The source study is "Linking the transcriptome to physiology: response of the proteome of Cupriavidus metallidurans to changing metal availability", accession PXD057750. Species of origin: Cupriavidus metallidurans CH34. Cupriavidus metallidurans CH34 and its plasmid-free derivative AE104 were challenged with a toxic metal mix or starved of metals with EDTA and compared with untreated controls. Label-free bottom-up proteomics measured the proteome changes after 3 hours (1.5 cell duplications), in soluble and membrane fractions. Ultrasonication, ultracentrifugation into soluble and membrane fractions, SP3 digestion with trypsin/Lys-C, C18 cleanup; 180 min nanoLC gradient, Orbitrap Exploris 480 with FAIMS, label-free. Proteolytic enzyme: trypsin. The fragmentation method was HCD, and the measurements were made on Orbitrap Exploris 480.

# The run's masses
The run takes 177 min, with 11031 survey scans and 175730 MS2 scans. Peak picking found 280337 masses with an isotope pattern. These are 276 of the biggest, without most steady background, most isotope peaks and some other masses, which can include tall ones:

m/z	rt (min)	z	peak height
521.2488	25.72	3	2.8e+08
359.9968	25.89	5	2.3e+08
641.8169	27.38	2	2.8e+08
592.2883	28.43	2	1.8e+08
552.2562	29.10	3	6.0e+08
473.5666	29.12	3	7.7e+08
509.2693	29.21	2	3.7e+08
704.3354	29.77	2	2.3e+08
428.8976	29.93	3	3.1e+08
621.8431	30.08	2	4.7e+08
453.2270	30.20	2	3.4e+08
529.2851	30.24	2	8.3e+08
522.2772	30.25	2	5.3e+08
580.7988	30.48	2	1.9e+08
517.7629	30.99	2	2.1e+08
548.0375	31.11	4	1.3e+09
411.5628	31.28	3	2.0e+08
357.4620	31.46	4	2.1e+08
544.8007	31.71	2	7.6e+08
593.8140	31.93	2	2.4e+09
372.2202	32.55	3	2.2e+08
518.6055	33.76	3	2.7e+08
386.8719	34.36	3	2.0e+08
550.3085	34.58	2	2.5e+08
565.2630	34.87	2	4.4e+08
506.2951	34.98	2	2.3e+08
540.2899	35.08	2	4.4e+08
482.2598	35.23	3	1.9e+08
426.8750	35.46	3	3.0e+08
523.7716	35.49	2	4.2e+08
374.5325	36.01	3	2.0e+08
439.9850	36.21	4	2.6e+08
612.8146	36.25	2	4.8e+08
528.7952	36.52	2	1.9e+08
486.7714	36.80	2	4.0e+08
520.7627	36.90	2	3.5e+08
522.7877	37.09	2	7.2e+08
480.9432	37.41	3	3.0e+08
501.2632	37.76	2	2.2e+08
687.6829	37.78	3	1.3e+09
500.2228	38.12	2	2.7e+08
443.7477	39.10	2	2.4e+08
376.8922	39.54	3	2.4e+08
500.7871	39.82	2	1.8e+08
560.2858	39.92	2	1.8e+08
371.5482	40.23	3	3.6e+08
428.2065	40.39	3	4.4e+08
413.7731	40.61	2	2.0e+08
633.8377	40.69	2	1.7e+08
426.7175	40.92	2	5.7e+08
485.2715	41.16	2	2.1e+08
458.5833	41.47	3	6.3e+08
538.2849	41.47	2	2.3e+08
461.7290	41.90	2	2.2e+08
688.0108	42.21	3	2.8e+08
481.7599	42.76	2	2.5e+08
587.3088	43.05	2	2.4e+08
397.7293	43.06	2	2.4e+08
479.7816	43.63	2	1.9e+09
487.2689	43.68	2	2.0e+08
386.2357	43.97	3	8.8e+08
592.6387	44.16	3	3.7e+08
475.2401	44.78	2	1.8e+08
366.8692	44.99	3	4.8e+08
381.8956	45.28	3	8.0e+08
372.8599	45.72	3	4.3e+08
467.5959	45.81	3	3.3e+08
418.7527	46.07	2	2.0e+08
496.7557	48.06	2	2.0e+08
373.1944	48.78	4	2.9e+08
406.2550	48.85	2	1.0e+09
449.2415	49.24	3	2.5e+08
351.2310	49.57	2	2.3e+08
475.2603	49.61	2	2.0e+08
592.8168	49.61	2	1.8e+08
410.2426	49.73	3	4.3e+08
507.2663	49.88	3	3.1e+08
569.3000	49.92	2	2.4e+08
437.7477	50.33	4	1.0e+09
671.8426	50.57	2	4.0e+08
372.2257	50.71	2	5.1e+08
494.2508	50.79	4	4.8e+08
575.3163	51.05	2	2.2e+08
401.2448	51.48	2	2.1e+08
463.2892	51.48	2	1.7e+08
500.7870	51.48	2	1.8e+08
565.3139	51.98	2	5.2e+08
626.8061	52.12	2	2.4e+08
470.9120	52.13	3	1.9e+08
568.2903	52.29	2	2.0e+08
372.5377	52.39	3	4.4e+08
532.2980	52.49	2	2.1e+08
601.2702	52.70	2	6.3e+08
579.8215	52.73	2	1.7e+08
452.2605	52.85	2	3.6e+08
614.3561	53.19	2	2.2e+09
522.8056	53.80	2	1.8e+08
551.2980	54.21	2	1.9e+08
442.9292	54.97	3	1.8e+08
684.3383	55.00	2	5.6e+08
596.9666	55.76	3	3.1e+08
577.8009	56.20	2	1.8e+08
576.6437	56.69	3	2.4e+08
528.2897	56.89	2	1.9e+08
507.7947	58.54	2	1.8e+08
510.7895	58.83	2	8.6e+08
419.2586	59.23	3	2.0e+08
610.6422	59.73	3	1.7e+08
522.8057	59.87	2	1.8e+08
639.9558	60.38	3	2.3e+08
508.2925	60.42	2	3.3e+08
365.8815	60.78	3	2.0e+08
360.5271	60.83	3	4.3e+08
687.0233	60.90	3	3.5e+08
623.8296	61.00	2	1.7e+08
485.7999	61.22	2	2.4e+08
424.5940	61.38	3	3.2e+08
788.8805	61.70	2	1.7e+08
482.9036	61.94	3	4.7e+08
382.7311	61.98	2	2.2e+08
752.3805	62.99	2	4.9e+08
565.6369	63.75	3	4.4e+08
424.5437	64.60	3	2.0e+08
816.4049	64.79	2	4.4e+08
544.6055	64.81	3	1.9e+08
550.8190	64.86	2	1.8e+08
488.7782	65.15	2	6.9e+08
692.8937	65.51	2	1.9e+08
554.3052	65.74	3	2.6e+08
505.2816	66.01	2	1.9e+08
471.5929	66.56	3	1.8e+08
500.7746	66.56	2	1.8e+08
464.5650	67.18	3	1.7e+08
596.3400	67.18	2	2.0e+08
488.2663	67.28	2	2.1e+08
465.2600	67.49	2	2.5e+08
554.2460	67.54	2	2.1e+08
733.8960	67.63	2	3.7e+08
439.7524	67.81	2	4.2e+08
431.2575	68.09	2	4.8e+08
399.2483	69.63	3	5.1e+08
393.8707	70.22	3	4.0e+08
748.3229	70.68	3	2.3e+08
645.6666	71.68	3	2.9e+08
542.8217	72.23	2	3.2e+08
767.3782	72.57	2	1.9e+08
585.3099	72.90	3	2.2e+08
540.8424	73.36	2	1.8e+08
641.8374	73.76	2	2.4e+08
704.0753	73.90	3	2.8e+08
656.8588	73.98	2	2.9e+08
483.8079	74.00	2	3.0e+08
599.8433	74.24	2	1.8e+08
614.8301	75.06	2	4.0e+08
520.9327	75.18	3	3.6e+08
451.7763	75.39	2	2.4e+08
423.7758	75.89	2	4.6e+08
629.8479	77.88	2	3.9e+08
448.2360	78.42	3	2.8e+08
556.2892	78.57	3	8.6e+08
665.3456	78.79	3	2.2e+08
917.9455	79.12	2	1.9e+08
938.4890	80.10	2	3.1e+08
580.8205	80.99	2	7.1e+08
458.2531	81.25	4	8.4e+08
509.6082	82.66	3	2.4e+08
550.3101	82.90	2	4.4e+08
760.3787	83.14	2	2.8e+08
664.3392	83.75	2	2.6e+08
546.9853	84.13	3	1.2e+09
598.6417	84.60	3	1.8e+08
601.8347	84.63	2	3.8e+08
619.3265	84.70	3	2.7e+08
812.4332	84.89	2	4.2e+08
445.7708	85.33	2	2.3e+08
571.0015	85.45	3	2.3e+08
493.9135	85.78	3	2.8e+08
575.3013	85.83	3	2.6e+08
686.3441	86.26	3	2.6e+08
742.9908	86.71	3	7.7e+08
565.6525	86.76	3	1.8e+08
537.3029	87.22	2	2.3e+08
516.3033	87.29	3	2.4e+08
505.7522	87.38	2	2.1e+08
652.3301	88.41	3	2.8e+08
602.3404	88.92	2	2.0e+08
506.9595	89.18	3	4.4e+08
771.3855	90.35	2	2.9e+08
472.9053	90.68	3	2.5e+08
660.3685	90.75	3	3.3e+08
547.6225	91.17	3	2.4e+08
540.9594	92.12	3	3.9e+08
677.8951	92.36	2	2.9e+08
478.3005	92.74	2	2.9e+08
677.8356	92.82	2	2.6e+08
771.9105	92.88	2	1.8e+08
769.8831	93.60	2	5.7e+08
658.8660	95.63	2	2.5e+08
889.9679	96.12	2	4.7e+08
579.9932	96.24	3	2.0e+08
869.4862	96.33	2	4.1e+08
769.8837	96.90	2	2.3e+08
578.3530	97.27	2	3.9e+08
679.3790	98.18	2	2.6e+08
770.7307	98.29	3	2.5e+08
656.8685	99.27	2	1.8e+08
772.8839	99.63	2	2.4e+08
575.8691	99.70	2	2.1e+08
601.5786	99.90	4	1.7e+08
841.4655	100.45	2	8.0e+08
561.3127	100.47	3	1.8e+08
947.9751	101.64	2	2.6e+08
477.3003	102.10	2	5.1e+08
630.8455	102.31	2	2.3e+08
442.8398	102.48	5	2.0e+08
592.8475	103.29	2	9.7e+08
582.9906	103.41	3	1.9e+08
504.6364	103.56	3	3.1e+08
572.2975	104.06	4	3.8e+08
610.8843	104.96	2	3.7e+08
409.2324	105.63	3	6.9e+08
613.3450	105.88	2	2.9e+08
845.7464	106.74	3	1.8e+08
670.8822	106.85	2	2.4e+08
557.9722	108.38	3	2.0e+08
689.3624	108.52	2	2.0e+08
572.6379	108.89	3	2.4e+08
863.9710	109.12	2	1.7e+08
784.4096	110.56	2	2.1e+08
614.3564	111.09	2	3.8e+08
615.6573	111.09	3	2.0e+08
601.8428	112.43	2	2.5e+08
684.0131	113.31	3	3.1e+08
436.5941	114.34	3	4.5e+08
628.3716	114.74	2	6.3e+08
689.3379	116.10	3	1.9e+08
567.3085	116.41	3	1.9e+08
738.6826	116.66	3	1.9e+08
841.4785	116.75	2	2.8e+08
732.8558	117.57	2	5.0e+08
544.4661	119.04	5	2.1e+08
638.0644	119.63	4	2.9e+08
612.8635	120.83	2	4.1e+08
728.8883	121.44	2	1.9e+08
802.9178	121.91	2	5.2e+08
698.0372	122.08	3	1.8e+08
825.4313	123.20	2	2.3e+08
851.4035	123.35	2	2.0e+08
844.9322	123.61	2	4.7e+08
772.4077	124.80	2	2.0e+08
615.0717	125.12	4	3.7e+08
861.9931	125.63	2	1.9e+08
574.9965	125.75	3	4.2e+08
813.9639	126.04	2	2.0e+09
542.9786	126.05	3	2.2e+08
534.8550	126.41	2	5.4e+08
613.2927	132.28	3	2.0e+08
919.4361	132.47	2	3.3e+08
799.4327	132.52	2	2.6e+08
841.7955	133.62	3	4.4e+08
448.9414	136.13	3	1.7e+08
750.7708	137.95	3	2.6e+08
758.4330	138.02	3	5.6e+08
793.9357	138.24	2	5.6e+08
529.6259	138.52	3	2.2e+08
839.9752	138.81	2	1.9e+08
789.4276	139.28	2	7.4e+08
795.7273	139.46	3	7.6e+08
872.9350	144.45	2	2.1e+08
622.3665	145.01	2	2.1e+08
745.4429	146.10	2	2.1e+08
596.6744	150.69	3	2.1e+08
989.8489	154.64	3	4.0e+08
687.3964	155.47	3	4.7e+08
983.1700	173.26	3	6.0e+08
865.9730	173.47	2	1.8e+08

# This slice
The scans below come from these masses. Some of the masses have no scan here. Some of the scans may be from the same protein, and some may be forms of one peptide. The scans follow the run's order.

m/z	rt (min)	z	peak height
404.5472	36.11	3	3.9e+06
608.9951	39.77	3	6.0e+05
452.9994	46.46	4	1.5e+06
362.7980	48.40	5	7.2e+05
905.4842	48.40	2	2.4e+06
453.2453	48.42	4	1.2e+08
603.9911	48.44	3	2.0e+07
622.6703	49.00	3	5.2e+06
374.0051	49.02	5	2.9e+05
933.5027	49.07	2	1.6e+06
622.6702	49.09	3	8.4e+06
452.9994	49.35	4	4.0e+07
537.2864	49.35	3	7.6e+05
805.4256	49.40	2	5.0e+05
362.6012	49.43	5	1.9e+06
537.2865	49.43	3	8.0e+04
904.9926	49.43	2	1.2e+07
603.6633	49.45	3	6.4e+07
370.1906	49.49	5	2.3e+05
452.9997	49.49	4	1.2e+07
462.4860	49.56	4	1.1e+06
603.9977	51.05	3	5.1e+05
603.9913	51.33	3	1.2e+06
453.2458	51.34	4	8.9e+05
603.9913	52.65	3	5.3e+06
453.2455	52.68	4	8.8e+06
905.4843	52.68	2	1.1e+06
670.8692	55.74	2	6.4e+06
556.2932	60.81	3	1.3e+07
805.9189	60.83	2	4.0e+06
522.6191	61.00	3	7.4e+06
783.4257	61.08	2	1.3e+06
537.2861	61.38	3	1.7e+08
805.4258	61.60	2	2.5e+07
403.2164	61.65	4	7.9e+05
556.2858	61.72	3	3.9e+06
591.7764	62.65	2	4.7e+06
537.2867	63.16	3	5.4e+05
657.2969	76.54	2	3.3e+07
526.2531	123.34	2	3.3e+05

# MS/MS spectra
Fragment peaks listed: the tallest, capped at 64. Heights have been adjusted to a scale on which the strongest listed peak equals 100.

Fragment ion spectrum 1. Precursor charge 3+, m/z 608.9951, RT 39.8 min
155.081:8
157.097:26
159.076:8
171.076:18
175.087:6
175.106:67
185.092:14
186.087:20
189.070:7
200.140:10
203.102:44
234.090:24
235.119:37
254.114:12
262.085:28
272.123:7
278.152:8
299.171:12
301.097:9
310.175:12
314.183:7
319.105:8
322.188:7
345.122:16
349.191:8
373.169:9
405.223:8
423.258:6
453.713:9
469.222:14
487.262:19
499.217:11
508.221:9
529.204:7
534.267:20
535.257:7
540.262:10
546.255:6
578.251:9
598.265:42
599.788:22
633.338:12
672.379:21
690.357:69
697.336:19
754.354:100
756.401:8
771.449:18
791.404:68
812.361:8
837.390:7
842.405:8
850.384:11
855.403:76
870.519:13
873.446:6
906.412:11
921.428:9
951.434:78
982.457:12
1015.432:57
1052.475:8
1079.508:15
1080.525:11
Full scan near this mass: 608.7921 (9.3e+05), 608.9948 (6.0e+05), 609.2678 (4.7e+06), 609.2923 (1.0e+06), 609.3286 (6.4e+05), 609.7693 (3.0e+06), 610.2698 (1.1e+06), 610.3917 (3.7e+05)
Likeliest peptide: AKNPNDW(+15.99)IVVGKPQSR, possible
Identified fragments: 672.379 (y6), 487.262 (y4), 771.449 (y7), 870.519 (y8), 200.140 (b2), 756.401 (y13++), 314.183 (b3)

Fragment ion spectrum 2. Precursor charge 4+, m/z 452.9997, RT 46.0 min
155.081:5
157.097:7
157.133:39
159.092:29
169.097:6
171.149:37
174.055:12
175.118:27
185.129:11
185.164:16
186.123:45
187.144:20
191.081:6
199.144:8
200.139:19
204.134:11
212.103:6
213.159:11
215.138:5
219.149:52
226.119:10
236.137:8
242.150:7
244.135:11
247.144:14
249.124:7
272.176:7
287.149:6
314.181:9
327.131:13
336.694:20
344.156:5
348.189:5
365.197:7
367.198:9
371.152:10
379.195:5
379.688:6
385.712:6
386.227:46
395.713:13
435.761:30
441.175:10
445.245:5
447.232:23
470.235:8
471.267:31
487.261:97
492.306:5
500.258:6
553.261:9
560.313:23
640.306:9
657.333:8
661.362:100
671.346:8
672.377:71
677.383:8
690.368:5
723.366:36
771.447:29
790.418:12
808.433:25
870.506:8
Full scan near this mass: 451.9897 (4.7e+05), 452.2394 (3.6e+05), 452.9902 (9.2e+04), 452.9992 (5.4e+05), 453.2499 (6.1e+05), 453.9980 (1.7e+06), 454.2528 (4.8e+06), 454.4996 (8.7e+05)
Likeliest peptide: AKNPNDWIVVGKPQSR, confident
Identified fragments: 487.261 (y4), 672.377 (y6), 386.227 (y7++), 435.761 (y8++), 771.447 (y7), 159.092 (imm. W), 175.118 (y1), 336.694 (y6++), 200.139 (b2), 327.131 (internal PND), 244.135 (y4++), 441.175 (internal NPND), 314.181 (b3), 640.306 (b6), 470.235 (b8++), 870.506 (y8), 492.306 (y9++)

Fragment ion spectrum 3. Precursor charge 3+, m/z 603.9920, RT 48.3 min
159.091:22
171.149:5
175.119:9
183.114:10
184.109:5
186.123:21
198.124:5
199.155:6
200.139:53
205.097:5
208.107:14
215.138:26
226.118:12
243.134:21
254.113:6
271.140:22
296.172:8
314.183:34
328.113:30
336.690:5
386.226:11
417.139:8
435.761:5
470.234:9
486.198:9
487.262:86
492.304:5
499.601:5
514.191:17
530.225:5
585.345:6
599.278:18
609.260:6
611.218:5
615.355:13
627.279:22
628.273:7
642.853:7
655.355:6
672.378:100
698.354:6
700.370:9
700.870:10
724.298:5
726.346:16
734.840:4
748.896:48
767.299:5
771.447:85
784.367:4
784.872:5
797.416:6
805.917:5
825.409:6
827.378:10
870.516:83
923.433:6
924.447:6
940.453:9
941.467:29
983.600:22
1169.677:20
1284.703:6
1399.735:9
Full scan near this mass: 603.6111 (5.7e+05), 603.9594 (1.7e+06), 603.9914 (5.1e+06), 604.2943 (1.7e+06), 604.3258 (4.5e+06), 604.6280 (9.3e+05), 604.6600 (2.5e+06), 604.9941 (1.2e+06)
Compared with scan 2, this peptide measures about 0.98 Da heavier. Shared peaks include that scan's y4, y6, y6++, y7, y7++, y8, y8++ and y9++.
Likeliest peptide: AKNPN(+0.98)DWIVVGKPQSR, confident
Identified fragments: 672.378 (y6), 487.262 (y4), 771.447 (y7), 870.516 (y8), 200.139 (b2), 748.896 (y13++), 314.183 (b3), 328.113 (internal PN(+0.98)D), 159.091 (imm. W), 983.600 (y9), 627.279 (internal PN(+0.98)DWI), 186.123 (internal GK), 1169.677 (y10), 514.191 (internal PN(+0.98)DW), 726.346 (internal PN(+0.98)DWIV), 615.355 (y5), 226.118 (internal PQ), 386.226 (y7++), 183.114 (b2-NH3), 700.870 (y12++ iso1), 1399.735 (y12), 175.119 (y1), 470.234 (y4-NH3), 940.453 (b8), 700.370 (y12++), 296.172 (b3-H2O), 417.139 (internal N(+0.98)DW), 642.853 (y11++), 585.345 (y10++), 1284.703 (y11), 923.433 (b8-NH3), 655.355 (y6-NH3), 499.601 (y13+++), 198.124 (internal PQ-CO), 805.917 (y14++), 492.304 (y9++), 530.225 (internal N(+0.98)DWI), 336.690 (y6++), 435.761 (y8++)

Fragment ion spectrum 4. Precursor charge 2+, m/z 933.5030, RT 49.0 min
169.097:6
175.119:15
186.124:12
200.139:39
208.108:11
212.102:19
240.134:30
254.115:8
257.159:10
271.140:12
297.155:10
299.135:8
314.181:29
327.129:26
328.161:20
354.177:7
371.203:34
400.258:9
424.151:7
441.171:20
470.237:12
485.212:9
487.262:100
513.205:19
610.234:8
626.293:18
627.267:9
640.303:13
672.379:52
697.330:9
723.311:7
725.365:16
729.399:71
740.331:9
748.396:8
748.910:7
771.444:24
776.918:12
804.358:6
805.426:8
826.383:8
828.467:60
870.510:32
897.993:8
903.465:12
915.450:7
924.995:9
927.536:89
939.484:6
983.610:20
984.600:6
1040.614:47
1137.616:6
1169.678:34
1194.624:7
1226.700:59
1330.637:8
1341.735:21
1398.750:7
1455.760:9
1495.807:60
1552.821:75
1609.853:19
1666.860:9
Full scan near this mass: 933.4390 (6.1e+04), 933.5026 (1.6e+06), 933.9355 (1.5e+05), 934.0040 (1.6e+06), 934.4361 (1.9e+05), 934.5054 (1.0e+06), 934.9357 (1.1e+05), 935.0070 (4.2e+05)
Relative to scan 2, the neutral mass is about 57.02 Da heavier. Recurring here: scan 2's b2, b3, b6, b8++, y1 and y4. Shifted by that mass: scan 2's y6 to 729.399, y7 to 828.467, y8 to 927.536.
Likeliest peptide: AKNPNDWIVVGK(+57.02)PQSR, probable
Identified fragments: 487.262 (y4), 927.536 (y8), 1552.821 (y13), 729.399 (y6), 828.467 (y7), 1226.700 (y10), 672.379 (y5), 1040.614 (y9), 200.139 (b2), 314.181 (b3), 327.129 (internal PND), 1341.735 (y11), 441.171 (internal NPND), 212.102 (internal NP), 513.205 (internal PNDW), 626.293 (internal PNDWI), 725.365 (internal PNDWIV), 175.119 (y1), 640.303 (b6), 470.237 (b8++), 776.918 (y13++), 297.155 (b3-NH3), 1666.860 (y14), 1455.760 (y12), 924.995 (precursor-NH3++), 826.383 (b7), 1194.624 (b11)

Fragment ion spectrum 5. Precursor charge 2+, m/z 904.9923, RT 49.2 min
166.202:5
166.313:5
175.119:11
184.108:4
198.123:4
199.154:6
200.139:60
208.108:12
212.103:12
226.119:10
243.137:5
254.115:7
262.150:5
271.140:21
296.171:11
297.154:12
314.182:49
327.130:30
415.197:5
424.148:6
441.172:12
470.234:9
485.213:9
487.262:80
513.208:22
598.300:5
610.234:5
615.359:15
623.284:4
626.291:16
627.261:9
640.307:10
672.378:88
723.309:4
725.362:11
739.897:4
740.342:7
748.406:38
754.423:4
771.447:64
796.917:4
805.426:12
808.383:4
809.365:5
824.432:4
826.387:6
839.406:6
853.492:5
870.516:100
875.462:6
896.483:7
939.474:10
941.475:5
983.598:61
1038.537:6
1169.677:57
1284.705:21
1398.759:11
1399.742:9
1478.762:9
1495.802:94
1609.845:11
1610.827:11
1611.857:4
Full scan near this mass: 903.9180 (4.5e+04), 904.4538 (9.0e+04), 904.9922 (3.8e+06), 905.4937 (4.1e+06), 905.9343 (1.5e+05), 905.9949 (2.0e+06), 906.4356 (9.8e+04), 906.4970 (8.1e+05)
The same neutral mass as scan 2, in a different charge state, but 3 min later. Shared peaks include that scan's b3, b6, b8++, y1, y4, y6, y7 and y8.
Likeliest peptide: AKNPNDWIVVGKPQSR, confident
Identified fragments: 870.516 (y8), 1495.802 (y13), 672.378 (y6), 487.262 (y4), 771.447 (y7), 983.598 (y9), 200.139 (b2), 1169.677 (y10), 314.182 (b3), 748.406 (y13++), 327.130 (internal PND), 513.208 (internal PNDW), 1284.705 (y11), 626.291 (internal PNDWI), 615.359 (y5), 441.172 (internal NPND), 297.154 (b3-NH3), 805.426 (y14++), 212.103 (internal NP), 1609.845 (y14), 1398.759 (y12), 725.362 (internal PNDWIV), 175.119 (y1), 296.171 (b3-H2O), 226.119 (internal PQ), 640.307 (b6), 939.474 (b8), 1478.762 (y13-NH3), 470.234 (b8++), 896.483 (precursor-NH3++), 1038.537 (b9), 826.387 (b7), 262.150 (y2), 853.492 (y8-NH3), 415.197 (internal DWI), 809.365 (b7-NH3), 796.917 (y14-NH3++), 739.897 (y13-NH3++), 623.284 (b6-NH3), 198.123 (internal PQ-CO), 184.108 (internal NP-CO), 754.423 (y7-NH3)

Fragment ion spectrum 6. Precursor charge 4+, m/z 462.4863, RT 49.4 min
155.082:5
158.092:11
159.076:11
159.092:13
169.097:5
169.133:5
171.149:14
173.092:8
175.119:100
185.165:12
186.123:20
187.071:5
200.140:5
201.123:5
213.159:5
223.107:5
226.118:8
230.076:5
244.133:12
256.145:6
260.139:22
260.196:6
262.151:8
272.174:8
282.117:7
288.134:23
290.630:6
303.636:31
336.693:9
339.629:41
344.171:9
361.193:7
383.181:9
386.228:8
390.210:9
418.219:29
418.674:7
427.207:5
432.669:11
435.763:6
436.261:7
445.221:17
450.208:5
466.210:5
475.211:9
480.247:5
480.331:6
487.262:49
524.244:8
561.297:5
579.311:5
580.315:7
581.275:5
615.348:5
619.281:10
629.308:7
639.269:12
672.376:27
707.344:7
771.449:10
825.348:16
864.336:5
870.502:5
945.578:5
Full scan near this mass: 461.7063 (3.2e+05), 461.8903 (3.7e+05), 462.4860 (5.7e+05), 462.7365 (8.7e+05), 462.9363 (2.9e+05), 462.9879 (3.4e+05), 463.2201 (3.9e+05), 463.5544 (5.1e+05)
Against scan 4, this peptide measures about 19.08 Da lighter. The peaks in common include scan 4's b2, y1 and y4.
Likeliest peptide: AKNPNDWIVVGKPQSR, carrying a calcium ion in place of two protons (+37.947 Da) at an undetermined site, probable
Identified fragments: 175.119 (y1), 487.262 (y4), 339.629 (b6++), 672.376 (y6), 186.123 (internal GK), 159.092 (imm. W), 185.165 (internal IV-CO), 244.133 (y4++), 158.092 (y1-NH3), 432.669 (b7++), 771.449 (y7), 390.210 (y3), 336.693 (y6++), 226.118 (internal PQ), 386.228 (y7++), 262.151 (y2), 436.261 (y8++ iso1), 435.763 (y8++), 864.336 (b7), 213.159 (internal IV), 870.502 (y8), 615.348 (y5), 200.140 (b2)

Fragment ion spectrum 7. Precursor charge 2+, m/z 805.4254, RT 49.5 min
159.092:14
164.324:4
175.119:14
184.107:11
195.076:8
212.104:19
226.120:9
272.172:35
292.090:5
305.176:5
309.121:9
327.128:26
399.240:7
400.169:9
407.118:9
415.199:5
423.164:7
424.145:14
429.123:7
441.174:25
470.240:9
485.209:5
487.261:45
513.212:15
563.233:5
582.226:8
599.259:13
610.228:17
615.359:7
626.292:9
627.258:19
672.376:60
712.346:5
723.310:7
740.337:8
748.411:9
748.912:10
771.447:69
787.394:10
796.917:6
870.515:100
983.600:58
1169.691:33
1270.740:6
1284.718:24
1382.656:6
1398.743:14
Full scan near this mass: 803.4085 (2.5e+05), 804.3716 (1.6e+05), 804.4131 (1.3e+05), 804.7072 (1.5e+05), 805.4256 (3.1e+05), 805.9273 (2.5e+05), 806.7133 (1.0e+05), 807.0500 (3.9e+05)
Against scan 2, this peptide measures about 199.13 Da lighter. The peaks in common include that scan's y1, y4, y6, y7 and y8. Moved by the same mass: that scan's b6 to 441.174 (b4 here).
Likeliest peptide: NPNDWIVVGKPQSR, confident
Identified fragments: 870.515 (y8), 771.447 (y7), 672.376 (y6), 983.600 (y9), 487.261 (y4), 1169.691 (y10), 327.128 (internal PND), 441.174 (b4), 1284.718 (y11), 627.258 (b5), 212.104 (b2), 610.228 (b5-NH3), 513.212 (internal PNDW), 1398.743 (y12), 159.092 (imm. W), 424.145 (b4-NH3), 175.119 (y1), 599.259 (a5), 184.107 (a2), 748.912 (y13++ iso1), 748.411 (y13++), 309.121 (b3-NH3), 626.292 (internal PNDWI), 470.240 (y4-NH3), 226.120 (internal PQ), 195.076 (b2-NH3), 740.337 (b6), 423.164 (b4-H2O), 399.240 (internal WIV), 723.310 (b6-NH3), 615.359 (y5), 796.917 (precursor-NH3++), 712.346 (a6), 415.199 (internal DWI)

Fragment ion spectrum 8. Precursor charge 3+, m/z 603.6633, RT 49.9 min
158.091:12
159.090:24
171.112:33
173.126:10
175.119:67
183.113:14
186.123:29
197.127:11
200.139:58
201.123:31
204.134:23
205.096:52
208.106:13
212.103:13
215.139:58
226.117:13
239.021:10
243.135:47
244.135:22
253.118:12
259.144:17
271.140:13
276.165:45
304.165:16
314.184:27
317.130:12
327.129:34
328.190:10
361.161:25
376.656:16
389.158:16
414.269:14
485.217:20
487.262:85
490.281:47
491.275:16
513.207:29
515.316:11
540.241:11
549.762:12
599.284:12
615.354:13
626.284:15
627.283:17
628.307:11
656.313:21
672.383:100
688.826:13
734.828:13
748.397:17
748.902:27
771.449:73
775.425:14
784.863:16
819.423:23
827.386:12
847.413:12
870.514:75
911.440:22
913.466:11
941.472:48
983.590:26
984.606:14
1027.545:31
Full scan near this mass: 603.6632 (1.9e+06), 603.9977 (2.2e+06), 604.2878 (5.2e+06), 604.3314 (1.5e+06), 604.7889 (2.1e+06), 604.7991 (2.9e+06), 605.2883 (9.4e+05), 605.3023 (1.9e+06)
Same neutral mass as scan 2, at another charge, but 4 min later. Recurring here: scan 2's b2, b3, y1, y4, y4++, y6, y7 and y8.
Likeliest peptide: AKNPNDWIVVGKPQSR, confident
Identified fragments: 672.383 (y6), 487.262 (y4), 870.514 (y8), 771.449 (y7), 175.119 (y1), 200.139 (b2), 327.129 (internal PND), 513.207 (internal PNDW), 748.902 (y13++ iso1), 314.184 (b3), 983.590 (y9), 159.090 (imm. W), 244.135 (y4++), 748.397 (y13++), 183.113 (b2-NH3), 615.354 (y5), 158.091 (y1-NH3)

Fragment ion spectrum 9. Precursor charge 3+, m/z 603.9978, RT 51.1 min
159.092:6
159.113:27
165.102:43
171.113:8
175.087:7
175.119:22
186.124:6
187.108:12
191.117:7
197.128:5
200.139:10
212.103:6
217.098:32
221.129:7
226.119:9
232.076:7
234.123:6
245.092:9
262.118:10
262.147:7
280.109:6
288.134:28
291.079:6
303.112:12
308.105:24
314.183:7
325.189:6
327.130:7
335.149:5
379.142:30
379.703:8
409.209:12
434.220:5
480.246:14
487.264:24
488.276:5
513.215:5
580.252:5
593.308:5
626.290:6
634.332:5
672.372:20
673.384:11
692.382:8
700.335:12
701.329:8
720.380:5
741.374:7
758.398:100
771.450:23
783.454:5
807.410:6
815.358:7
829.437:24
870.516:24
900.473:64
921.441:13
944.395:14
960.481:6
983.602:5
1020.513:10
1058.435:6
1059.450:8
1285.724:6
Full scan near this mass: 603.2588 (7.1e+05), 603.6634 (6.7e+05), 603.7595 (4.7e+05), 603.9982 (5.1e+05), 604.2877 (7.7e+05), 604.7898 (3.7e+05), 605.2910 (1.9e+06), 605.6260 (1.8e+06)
Likeliest peptide: AKNPNDWIVVGKPQSR selected as M+1, confident
Identified fragments: 487.264 (y4), 870.516 (y8), 771.450 (y7), 175.119 (y1), 200.139 (b2), 327.130 (internal PND), 314.183 (b3), 159.092 (imm. W), 626.290 (internal PNDWI), 983.602 (y9)

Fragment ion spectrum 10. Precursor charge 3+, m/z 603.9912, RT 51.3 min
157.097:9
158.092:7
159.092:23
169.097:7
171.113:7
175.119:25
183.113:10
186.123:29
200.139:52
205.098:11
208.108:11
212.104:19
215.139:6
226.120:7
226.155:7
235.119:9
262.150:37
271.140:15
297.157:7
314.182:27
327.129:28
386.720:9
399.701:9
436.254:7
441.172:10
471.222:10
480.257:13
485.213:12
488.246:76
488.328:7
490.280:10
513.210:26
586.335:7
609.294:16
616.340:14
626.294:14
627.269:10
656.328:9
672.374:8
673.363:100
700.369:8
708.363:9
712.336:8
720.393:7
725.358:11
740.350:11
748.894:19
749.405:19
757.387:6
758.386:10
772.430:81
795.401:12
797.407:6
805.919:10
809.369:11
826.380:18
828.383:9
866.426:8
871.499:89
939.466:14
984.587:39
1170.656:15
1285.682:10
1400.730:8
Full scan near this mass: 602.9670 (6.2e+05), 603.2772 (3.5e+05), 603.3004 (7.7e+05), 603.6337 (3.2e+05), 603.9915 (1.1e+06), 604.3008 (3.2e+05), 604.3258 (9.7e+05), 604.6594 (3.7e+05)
Same precursor as scan 3, but 3 min later. A modification may sit on another residue here, which would move the fragments between the two sites. The peaks in common include scan 3's b2, b3, y1, y12++, y13++ and y14++.
Likeliest peptide: AKNPNDWIVVGKPQ(+0.98)SR, confident
Identified fragments: 673.363 (y6), 871.499 (y8), 772.430 (y7), 488.246 (y4), 200.139 (b2), 984.587 (y9), 262.150 (y2), 186.123 (internal GK), 327.129 (internal PND), 314.182 (b3), 513.210 (internal PNDW), 175.119 (y1), 159.092 (imm. W), 748.894 (y13++), 212.104 (internal NP), 826.380 (b7), 1170.656 (y10), 626.294 (internal PNDWI), 616.340 (y5), 939.466 (b8), 725.358 (internal PNDWIV), 805.919 (y14++), 1285.682 (y11), 471.222 (y4-NH3), 441.172 (internal NPND), 183.113 (b2-NH3), 386.720 (y7++), 157.097 (internal VG), 700.369 (y12++), 436.254 (y8++), 297.157 (b3-NH3), 226.155 (internal KP), 158.092 (y1-NH3), 797.407 (y14-NH3++)

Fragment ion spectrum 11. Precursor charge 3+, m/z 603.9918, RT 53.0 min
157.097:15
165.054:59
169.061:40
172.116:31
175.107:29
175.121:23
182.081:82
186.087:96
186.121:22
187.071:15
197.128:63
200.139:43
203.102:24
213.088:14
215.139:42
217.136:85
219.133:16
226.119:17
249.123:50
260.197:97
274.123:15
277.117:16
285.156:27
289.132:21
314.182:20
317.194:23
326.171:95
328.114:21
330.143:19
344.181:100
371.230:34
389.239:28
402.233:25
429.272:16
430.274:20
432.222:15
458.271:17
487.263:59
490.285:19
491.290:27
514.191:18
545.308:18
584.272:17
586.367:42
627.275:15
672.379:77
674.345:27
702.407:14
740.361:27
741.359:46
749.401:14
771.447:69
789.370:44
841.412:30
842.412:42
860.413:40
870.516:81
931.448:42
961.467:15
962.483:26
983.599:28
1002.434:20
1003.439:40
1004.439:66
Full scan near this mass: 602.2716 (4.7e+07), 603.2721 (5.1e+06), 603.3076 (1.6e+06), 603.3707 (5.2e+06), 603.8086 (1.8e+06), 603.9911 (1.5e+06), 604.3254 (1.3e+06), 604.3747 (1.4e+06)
Same precursor as scan 3, but 5 min later. The peaks in common include scan 3's b2, b3, y1, y4, y6, y7, y8 and y9.
Likeliest peptide: AKNPN(+0.98)DWIVVGKPQSR, probable; alternatively AKN(+0.98)PNDWIVVGKPQSR, unlikely
Localization is not certain.
Identified fragments for the leading candidate: 870.516 (y8), 672.379 (y6), 771.447 (y7), 487.263 (y4), 200.139 (b2), 983.599 (y9), 175.121 (y1), 314.182 (b3)

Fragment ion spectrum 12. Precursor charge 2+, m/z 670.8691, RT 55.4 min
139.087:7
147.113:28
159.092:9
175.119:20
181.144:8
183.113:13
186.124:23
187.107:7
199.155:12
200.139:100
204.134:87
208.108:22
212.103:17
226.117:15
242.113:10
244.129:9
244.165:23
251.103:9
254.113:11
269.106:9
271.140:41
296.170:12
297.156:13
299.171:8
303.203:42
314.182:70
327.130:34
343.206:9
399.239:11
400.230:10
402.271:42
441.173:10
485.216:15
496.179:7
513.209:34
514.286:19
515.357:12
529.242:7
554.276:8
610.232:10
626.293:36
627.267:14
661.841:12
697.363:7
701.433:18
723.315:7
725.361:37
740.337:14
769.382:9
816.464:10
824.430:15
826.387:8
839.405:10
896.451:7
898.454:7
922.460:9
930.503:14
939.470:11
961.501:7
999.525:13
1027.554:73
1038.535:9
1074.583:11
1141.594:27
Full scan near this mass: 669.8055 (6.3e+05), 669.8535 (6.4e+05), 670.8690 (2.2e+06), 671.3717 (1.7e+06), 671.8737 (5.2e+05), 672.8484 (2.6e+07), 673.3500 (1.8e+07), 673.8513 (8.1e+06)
Compared with scan 8, the neutral mass is about 468.24 Da lighter. The peaks in common include scan 8's b2 and b3. Moved by the same mass: scan 8's y5 to 147.113 (y1 here), y6 to 204.134 (y2 here), y7 to 303.203 (y3 here), y8 to 402.271 (y4 here), y9 to 515.357 (y5 here).
Likeliest peptide: AKNPNDWIVVGK, confident
Identified fragments: 200.139 (b2), 204.134 (y2), 1027.554 (y9), 314.182 (b3), 303.203 (y3), 402.271 (y4), 725.361 (internal PNDWIV), 626.293 (internal PNDWI), 327.130 (internal PND), 513.209 (internal PNDW), 147.113 (y1), 1141.594 (y10), 186.124 (y2-H2O), 514.286 (y9++), 701.433 (y6), 212.103 (internal NP), 930.503 (y8), 297.156 (b3-NH3), 183.113 (b2-NH3), 515.357 (y5), 296.170 (b3-H2O), 939.470 (b8), 399.239 (internal WIV), 441.173 (internal NPND), 816.464 (y7), 159.092 (imm. W), 1038.535 (b9), 826.387 (b7), 187.107 (y2-NH3), 529.242 (internal NDWI)

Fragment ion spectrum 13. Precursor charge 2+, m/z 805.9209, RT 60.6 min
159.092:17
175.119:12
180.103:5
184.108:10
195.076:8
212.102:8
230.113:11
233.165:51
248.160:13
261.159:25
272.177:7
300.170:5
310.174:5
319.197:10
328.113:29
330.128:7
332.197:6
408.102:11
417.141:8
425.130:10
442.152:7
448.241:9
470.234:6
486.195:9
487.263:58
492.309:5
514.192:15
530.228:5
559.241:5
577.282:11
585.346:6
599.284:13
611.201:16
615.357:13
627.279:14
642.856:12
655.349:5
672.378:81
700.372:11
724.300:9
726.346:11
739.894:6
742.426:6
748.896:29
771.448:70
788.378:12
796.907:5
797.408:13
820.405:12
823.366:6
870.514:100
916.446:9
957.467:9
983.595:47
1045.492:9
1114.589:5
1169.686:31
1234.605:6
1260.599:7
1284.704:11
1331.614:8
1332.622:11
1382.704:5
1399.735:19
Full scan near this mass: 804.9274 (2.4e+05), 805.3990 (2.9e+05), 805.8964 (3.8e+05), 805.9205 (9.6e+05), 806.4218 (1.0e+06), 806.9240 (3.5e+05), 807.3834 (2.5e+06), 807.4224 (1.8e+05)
Against scan 7, this peptide measures about 0.99 Da heavier. Shared peaks include scan 7's y4, y5, y6, y7, y8, y9, y10 and y11. Moved by the same mass, divided by the ion's charge: scan 7's y12 to 1399.735, y13++ to 748.896.
Likeliest peptide: NPN(+0.98)DWIVVGKPQSR, confident
Identified fragments: 870.514 (y8), 672.378 (y6), 771.448 (y7), 487.263 (y4), 983.595 (y9), 1169.686 (y10), 748.896 (y13++), 328.113 (internal PN(+0.98)D), 1399.735 (y12), 159.092 (imm. W), 514.192 (internal PN(+0.98)DW), 627.279 (internal PN(+0.98)DWI), 797.408 (precursor-NH3++), 615.357 (y5), 175.119 (y1), 642.856 (y11++), 700.372 (y12++), 726.346 (internal PN(+0.98)DWIV), 1284.704 (y11), 184.108 (a2), 425.130 (b4-NH3), 724.300 (b6-NH3), 195.076 (b2-NH3), 417.141 (internal N(+0.98)DW), 212.102 (b2), 272.177 (internal WI-CO), 442.152 (b4), 823.366 (b7-NH3), 470.234 (y4-NH3), 739.894 (y13-H2O++), 585.346 (y10++), 796.907 (precursor-H2O++), 530.228 (internal N(+0.98)DWI), 300.170 (internal WI), 655.349 (y6-NH3), 1382.704 (y12-NH3), 492.309 (y9++)

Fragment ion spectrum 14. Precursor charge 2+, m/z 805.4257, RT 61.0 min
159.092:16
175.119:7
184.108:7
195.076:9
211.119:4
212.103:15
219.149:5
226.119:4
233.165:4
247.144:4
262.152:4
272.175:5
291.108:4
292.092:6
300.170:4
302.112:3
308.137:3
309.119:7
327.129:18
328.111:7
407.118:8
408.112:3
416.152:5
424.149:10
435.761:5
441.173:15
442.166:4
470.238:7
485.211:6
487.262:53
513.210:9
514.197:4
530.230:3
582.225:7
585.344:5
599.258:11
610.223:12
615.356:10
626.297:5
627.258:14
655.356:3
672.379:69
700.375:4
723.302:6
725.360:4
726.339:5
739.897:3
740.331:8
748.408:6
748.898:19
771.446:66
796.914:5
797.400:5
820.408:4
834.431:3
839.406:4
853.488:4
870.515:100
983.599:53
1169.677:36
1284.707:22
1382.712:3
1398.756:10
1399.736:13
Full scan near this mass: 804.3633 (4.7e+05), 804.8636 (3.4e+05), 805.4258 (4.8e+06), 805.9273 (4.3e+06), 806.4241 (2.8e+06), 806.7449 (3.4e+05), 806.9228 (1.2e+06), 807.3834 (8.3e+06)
Same precursor as scan 7, but 12 min later. Recurring here: scan 7's y6, y7, y8, y9, y10, y11, y12 and y13++.
Likeliest peptide: NPNDWIVVGKPQSR, confident
Identified fragments: 870.515 (y8), 672.379 (y6), 771.446 (y7), 487.262 (y4), 983.599 (y9), 1169.677 (y10), 1284.707 (y11), 327.129 (internal PND), 159.092 (imm. W), 441.173 (b4), 212.103 (b2), 627.258 (b5), 610.223 (b5-NH3), 599.258 (a5), 424.149 (b4-NH3), 1398.756 (y12), 615.356 (y5), 195.076 (b2-NH3), 513.210 (internal PNDW), 740.331 (b6), 184.108 (a2), 470.238 (y4-NH3), 175.119 (y1), 309.119 (b3-NH3), 748.408 (y13++), 723.302 (b6-NH3), 626.297 (internal PNDWI), 272.175 (internal WI-CO), 796.914 (precursor-NH3++), 585.344 (y10++), 435.761 (y8++), 839.406 (b7), 262.152 (y2), 853.488 (y8-NH3), 725.360 (internal PNDWIV), 226.119 (internal PQ), 300.170 (internal WI), 655.356 (y6-NH3), 308.137 (b3-H2O), 302.112 (internal DW), 739.897 (y13-NH3++)

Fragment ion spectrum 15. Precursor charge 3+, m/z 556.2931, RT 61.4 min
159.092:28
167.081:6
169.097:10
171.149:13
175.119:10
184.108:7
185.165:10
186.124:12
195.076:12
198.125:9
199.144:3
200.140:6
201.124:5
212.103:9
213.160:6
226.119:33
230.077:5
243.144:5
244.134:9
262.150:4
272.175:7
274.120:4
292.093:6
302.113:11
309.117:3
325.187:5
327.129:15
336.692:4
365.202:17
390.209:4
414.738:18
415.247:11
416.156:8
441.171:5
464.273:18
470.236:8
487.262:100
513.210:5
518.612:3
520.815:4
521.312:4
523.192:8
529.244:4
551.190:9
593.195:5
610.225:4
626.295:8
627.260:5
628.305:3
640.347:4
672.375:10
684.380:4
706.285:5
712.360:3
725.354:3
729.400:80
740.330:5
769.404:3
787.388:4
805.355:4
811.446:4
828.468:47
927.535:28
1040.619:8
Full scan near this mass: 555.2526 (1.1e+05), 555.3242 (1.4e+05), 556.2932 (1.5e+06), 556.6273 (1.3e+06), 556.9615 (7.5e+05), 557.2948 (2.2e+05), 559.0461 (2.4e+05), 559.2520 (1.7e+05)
Compared with scan 14, this peptide measures about 57.02 Da heavier. Shared peaks include that scan's b2, b4, b6, y1, y2 and y4. Moved by the same mass, divided by the ion's charge: that scan's y5 to 672.375, y6 to 729.400, y7 to 828.468, y8 to 927.535, y8++ to 464.273.
Likeliest peptide: NPNDWIVVGK(+57.02)PQSR, probable
Identified fragments: 487.262 (y4), 729.400 (y6), 828.468 (y7), 226.119 (internal PQ), 159.092 (imm. W), 927.535 (y8), 414.738 (y7++), 464.273 (y8++), 365.202 (y6++), 327.129 (internal PND), 171.149 (internal VV-CO), 195.076 (b2-NH3), 302.113 (internal DW), 672.375 (y5), 175.119 (y1), 185.165 (internal IV-CO), 212.103 (b2), 198.125 (internal PQ-CO), 244.134 (y4++), 1040.619 (y9), 470.236 (y4-NH3), 416.156 (internal NDW), 626.295 (internal PNDWI), 184.108 (a2), 213.160 (internal IV), 513.210 (internal PNDW), 230.077 (internal ND), 243.144 (internal GK(+57.02)), 441.171 (b4), 740.330 (b6), 529.244 (internal NDWI), 262.150 (y2), 811.446 (y7-NH3), 274.120 (internal DW-CO), 390.209 (y3), 521.312 (y9++ iso1), 610.225 (b5-NH3), 520.815 (y9++), 336.692 (y5++), 199.144 (internal VV), 309.117 (b3-NH3)

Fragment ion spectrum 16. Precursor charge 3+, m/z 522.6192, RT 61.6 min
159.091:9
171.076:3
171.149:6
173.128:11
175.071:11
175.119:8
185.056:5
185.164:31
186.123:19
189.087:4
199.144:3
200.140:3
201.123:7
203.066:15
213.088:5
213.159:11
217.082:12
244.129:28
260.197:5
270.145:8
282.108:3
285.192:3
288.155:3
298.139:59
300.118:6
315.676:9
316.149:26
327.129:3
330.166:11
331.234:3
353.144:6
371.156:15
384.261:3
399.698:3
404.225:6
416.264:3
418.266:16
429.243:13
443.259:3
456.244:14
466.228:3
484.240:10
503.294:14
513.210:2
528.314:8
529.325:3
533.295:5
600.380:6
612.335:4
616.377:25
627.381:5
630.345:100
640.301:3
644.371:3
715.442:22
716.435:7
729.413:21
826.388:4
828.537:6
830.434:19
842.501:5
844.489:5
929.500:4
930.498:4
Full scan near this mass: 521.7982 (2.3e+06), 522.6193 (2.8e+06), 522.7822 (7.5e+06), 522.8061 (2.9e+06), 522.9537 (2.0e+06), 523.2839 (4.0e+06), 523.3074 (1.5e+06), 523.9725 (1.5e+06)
Relative to scan 12, this peptide measures about 225.11 Da heavier. Recurring here: scan 12's b2 and b7. Moved by the same mass: that scan's y2 to 429.243 (y4 here), y3 to 528.314 (y5 here), y4 to 627.381 (y6 here).
Likeliest peptide: AKNPNDWIVVGKPQ, probable
Identified fragments: 244.129 (y2), 456.244 (y12+++), 429.243 (y4), 159.091 (imm. W), 528.314 (y5), 627.381 (y6), 826.388 (b7), 200.140 (b2), 640.301 (b6)

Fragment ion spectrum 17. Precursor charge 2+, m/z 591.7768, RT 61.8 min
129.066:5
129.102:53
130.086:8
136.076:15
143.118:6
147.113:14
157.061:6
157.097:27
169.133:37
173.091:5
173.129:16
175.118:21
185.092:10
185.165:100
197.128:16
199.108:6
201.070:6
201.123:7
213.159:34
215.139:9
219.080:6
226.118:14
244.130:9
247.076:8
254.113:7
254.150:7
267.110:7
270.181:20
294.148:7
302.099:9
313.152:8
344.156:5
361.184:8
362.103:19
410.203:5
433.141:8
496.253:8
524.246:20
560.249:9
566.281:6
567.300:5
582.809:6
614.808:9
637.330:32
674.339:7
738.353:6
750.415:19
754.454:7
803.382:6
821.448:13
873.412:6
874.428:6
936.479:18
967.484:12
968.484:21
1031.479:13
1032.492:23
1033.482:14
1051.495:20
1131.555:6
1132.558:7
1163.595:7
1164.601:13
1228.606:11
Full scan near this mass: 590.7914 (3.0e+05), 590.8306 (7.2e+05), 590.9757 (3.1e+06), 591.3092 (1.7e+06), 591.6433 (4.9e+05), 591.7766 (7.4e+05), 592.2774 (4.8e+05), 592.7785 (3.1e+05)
Likeliest peptide: MDDALLYGER, confident
Identified fragments: 637.330 (y5), 175.118 (y1), 524.246 (y4), 1051.495 (y9), 362.103 (b3), 750.415 (y6), 936.479 (y8), 136.076 (imm. Y), 1033.482 (y9-H2O), 821.448 (y7), 302.099 (internal DDA), 247.076 (b2), 361.184 (y3), 433.141 (b4), 219.080 (a2), 344.156 (y3-NH3)

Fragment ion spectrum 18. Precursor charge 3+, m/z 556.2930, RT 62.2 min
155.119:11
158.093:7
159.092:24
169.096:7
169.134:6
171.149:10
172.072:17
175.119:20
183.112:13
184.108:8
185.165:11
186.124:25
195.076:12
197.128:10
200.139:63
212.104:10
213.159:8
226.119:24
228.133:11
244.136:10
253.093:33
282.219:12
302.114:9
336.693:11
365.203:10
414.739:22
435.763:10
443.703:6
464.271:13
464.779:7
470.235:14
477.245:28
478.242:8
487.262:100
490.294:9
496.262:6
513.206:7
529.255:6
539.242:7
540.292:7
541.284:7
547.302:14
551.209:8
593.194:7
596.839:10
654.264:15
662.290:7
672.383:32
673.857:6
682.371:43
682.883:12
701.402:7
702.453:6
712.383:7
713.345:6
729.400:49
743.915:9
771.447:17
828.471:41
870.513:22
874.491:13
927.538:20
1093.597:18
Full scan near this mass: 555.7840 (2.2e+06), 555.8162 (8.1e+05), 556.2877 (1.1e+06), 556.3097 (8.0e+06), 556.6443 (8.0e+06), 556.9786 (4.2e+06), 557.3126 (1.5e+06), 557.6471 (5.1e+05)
The same precursor as scan 15. Shared peaks include scan 15's y5, y5++, y6, y6++, y7, y7++, y8 and y8++.
Likeliest peptide: NPNDWIVVGK(+57.02)PQSR, probable
Identified fragments: 487.262 (y4), 729.400 (y6), 828.471 (y7), 672.383 (y5), 159.092 (imm. W), 226.119 (internal PQ), 414.739 (y7++), 175.119 (y1), 927.538 (y8), 470.235 (y4-NH3), 464.271 (y8++), 195.076 (b2-NH3), 185.165 (internal IV-CO), 336.693 (y5++), 244.136 (y4++), 212.104 (b2), 365.203 (y6++), 302.114 (internal DW), 184.108 (a2), 213.159 (internal IV), 158.093 (y1-NH3), 712.383 (y6-NH3), 513.206 (internal PNDW)

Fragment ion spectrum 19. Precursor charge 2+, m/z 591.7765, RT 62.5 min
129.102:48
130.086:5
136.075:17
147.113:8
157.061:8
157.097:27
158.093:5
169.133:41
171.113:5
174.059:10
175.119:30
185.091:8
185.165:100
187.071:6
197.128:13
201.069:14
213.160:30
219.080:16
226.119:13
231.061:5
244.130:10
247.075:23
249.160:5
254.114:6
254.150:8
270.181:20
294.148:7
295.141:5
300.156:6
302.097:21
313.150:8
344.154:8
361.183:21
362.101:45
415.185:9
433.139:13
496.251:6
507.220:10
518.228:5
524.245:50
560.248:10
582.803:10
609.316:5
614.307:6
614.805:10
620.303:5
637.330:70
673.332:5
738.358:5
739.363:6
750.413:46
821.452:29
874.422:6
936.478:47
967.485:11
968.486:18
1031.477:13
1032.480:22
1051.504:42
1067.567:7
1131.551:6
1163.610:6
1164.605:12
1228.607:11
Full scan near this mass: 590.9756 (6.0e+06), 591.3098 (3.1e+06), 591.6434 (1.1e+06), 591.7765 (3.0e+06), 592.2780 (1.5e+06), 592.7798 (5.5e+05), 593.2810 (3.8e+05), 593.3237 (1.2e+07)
Same precursor as scan 17. The peaks in common include scan 17's y1, y3, y4, y5, y6, y7, y8 and y9.
Likeliest peptide: MDDALLYGER, confident
Identified fragments: 637.330 (y5), 524.245 (y4), 936.478 (y8), 750.413 (y6), 362.101 (b3), 1051.504 (y9), 175.119 (y1), 821.452 (y7), 247.075 (b2), 361.183 (y3), 302.097 (internal DDA), 136.075 (imm. Y), 219.080 (a2), 433.139 (b4), 507.220 (y4-NH3), 415.185 (internal DDAL), 344.154 (y3-NH3), 300.156 (internal DAL), 187.071 (internal DA), 158.093 (y1-NH3), 231.061 (internal DD), 620.303 (y5-NH3)

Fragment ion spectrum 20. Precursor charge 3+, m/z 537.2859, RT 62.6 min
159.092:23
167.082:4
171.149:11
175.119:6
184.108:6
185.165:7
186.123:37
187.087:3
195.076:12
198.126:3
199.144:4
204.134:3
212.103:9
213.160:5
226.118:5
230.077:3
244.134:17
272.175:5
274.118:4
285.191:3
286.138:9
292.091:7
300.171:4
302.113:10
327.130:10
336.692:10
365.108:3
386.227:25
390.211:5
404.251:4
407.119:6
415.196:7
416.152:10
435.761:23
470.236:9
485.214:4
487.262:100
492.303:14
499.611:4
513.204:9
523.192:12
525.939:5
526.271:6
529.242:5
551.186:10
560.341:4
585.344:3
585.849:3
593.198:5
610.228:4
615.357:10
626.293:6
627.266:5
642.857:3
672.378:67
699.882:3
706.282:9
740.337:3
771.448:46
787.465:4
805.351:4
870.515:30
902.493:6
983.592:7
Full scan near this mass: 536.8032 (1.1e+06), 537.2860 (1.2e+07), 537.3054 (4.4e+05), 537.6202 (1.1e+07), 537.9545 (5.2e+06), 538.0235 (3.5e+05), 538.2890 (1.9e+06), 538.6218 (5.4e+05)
Same neutral mass as scan 7, in a different charge state, but 13 min later. The peaks in common include scan 7's b6, y1, y4, y5, y6, y7, y8 and y9.
Likeliest peptide: NPNDWIVVGKPQSR, confident
Identified fragments: 487.262 (y4), 672.378 (y6), 771.448 (y7), 186.123 (internal GK), 870.515 (y8), 386.227 (y7++), 159.092 (imm. W), 435.761 (y8++), 244.134 (y4++), 492.303 (y9++), 195.076 (b2-NH3), 171.149 (internal VV-CO), 302.113 (internal DW), 336.692 (y6++), 327.130 (internal PND), 615.357 (y5), 470.236 (y4-NH3), 212.103 (b2), 983.592 (y9), 415.196 (internal DWI), 185.165 (internal IV-CO), 175.119 (y1), 626.293 (internal PNDWI), 184.108 (a2), 272.175 (internal WI-CO), 213.160 (internal IV), 390.211 (y3), 529.242 (internal NDWI), 226.118 (internal PQ), 610.228 (b5-NH3), 300.171 (internal WI), 199.144 (internal VV), 274.118 (internal DW-CO), 699.882 (y12++), 585.849 (y10++ iso1), 585.344 (y10++), 740.337 (b6), 230.077 (internal ND), 642.857 (y11++), 285.191 (internal VGK)

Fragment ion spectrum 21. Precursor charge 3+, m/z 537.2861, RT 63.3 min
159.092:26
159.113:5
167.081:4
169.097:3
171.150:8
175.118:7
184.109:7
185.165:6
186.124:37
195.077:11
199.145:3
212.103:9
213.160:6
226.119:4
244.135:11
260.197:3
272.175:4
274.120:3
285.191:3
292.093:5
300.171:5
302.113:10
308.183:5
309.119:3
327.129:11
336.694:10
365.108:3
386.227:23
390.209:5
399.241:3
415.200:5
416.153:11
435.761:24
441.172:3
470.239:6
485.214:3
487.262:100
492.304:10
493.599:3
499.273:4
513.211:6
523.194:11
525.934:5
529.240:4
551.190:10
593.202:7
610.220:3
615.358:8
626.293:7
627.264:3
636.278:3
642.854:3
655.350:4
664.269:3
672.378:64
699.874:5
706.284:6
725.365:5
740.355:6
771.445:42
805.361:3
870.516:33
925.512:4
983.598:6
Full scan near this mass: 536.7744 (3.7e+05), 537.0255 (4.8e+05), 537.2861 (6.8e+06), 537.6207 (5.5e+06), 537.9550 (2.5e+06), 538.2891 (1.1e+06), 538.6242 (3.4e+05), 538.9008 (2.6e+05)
The same neutral mass as scan 7, in a different charge state, but 14 min later. The peaks in common include scan 7's b4, y1, y4, y5, y6, y7, y8 and y9.
Likeliest peptide: NPNDWIVVGKPQSR, confident
Identified fragments: 487.262 (y4), 672.378 (y6), 771.445 (y7), 186.124 (internal GK), 870.516 (y8), 159.092 (imm. W), 435.761 (y8++), 386.227 (y7++), 244.135 (y4++), 195.077 (b2-NH3), 327.129 (internal PND), 302.113 (internal DW), 336.694 (y6++), 492.304 (y9++), 212.103 (b2), 171.150 (internal VV-CO), 615.358 (y5), 184.109 (a2), 626.293 (internal PNDWI), 175.118 (y1), 470.239 (y4-NH3), 983.598 (y9), 513.211 (internal PNDW), 185.165 (internal IV-CO), 213.160 (internal IV), 300.171 (internal WI), 699.874 (y12++), 415.200 (internal DWI), 725.365 (internal PNDWIV), 390.209 (y3), 308.183 (y5++), 272.175 (internal WI-CO), 226.119 (internal PQ), 529.240 (internal NDWI), 655.350 (y6-NH3), 499.273 (y13+++), 199.145 (internal VV), 610.220 (b5-NH3), 285.191 (internal VGK), 309.119 (b3-NH3), 441.172 (b4), 399.241 (internal WIV), 642.854 (y11++), 274.120 (internal DW-CO)

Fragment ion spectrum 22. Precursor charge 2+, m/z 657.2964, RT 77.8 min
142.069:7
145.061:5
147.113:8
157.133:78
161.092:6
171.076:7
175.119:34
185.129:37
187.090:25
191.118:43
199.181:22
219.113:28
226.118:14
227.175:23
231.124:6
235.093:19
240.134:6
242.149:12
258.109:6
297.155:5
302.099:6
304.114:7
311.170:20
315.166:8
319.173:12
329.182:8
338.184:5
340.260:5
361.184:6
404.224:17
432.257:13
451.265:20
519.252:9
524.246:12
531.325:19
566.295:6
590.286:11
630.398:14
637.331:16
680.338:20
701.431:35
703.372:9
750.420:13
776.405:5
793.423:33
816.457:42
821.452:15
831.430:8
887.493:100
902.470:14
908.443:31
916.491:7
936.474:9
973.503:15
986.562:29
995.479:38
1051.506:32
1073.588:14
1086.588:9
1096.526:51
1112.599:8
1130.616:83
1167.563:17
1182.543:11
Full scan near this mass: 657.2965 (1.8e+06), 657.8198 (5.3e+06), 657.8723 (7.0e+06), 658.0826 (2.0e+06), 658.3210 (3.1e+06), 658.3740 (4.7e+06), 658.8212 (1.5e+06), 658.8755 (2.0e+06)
Relative to scan 17, the neutral mass is about 131.04 Da heavier. Shared peaks include that scan's y1, y3, y4, y5, y6, y7, y8 and y9.
Likeliest peptide: MMDDALLYGER, probable
Identified fragments: 175.119 (y1), 1051.506 (y9), 235.093 (a2), 637.331 (y5), 821.452 (y7), 750.420 (y6), 319.173 (y5++), 524.246 (y4), 1182.543 (y10), 936.474 (y8), 361.184 (y3)

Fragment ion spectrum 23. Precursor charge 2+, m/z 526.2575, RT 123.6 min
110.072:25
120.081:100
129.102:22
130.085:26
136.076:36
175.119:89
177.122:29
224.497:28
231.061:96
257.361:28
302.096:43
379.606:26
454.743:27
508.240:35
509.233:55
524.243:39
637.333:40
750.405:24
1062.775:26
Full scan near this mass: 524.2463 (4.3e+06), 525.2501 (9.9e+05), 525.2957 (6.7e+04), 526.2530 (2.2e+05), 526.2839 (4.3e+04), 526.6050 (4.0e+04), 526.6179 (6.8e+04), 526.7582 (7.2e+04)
Relative to scan 19, the neutral mass is about 131.04 Da lighter. Shared peaks include that scan's y1, y4, y5 and y6. Shifted by that mass: scan 19's b3 to 231.061 (b2 here), b4 to 302.096 (b3 here).
Likeliest peptide: DDALLYGER, confident
Identified fragments: 231.061 (b2), 175.119 (y1), 302.096 (b3), 637.333 (y5), 524.243 (y4), 136.076 (imm. Y), 750.405 (y6)

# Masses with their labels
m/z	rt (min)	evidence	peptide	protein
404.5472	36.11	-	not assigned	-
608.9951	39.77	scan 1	AKNPNDW(+15.99)IVVGKPQSR (only a guess)	gltI, if the peptide is right
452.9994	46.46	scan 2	AKNPNDWIVVGKPQSR	gltI
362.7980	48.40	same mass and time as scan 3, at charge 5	AKNPN(+0.98)DWIVVGKPQSR	gltI
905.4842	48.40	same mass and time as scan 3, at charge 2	AKNPN(+0.98)DWIVVGKPQSR	gltI
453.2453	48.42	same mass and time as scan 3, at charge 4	AKNPN(+0.98)DWIVVGKPQSR	gltI
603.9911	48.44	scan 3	AKNPN(+0.98)DWIVVGKPQSR	gltI
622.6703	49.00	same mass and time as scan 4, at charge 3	AKNPNDWIVVGK(+57.02)PQSR	gltI
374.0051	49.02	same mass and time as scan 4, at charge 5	AKNPNDWIVVGK(+57.02)PQSR	gltI
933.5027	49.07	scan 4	AKNPNDWIVVGK(+57.02)PQSR	gltI
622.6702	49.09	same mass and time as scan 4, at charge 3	AKNPNDWIVVGK(+57.02)PQSR	gltI
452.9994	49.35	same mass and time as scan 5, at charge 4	AKNPNDWIVVGKPQSR	gltI
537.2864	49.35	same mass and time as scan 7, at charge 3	NPNDWIVVGKPQSR	gltI
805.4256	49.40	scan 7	NPNDWIVVGKPQSR	gltI
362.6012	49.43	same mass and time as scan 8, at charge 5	AKNPNDWIVVGKPQSR	gltI
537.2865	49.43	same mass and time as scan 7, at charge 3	NPNDWIVVGKPQSR	gltI
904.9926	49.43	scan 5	AKNPNDWIVVGKPQSR	gltI
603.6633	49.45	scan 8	AKNPNDWIVVGKPQSR	gltI
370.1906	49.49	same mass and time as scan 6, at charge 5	AKNPNDWIVVGKPQSR, carrying a calcium ion in place of two protons (+37.947 Da) at an undetermined site	gltI
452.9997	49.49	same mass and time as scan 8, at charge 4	AKNPNDWIVVGKPQSR	gltI
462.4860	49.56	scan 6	AKNPNDWIVVGKPQSR + a calcium ion in place of two protons (+37.947 Da) (site open)	gltI
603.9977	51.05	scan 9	AKNPNDWIVVGKPQSR selected as M+1	gltI
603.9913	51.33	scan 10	AKNPNDWIVVGKPQ(+0.98)SR	gltI
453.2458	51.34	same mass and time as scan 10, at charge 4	AKNPNDWIVVGKPQ(+0.98)SR	gltI
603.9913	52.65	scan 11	AKNPN(+0.98)DWIVVGKPQSR (site uncertain)	gltI
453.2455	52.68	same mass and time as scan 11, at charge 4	AKNPN(+0.98)DWIVVGKPQSR (site uncertain)	gltI
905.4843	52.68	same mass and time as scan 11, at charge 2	AKNPN(+0.98)DWIVVGKPQSR (site uncertain)	gltI
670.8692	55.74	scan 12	AKNPNDWIVVGK	gltI
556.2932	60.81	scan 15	NPNDWIVVGK(+57.02)PQSR	gltI
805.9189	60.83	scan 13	NPN(+0.98)DWIVVGKPQSR	gltI
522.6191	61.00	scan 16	AKNPNDWIVVGKPQ	gltI
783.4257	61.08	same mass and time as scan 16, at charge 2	AKNPNDWIVVGKPQ	gltI
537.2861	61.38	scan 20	NPNDWIVVGKPQSR	gltI
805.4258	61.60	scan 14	NPNDWIVVGKPQSR	gltI
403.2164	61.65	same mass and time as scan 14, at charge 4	NPNDWIVVGKPQSR	gltI
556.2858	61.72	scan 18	NPNDWIVVGK(+57.02)PQSR	gltI
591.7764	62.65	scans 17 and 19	MDDALLYGER	gltI
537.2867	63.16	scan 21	NPNDWIVVGKPQSR	gltI
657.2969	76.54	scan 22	MMDDALLYGER	gltI
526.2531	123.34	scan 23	DDALLYGER	gltI

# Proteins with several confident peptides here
- Scans 2, 3, 4, 5, 6, 7, 8, 9, 10, 11, 12, 13, 14, 15, 16, 17, 18, 19, 20, 21, 22 and 23: 7 peptides of Glutamate and aspartate transporter subunit periplasmic-binding component of ABC superfamily (gltI, Q1LRE1). These scans cover residues 200-210 and 213-228 of its 299 residues. Scan 1 may belong here too.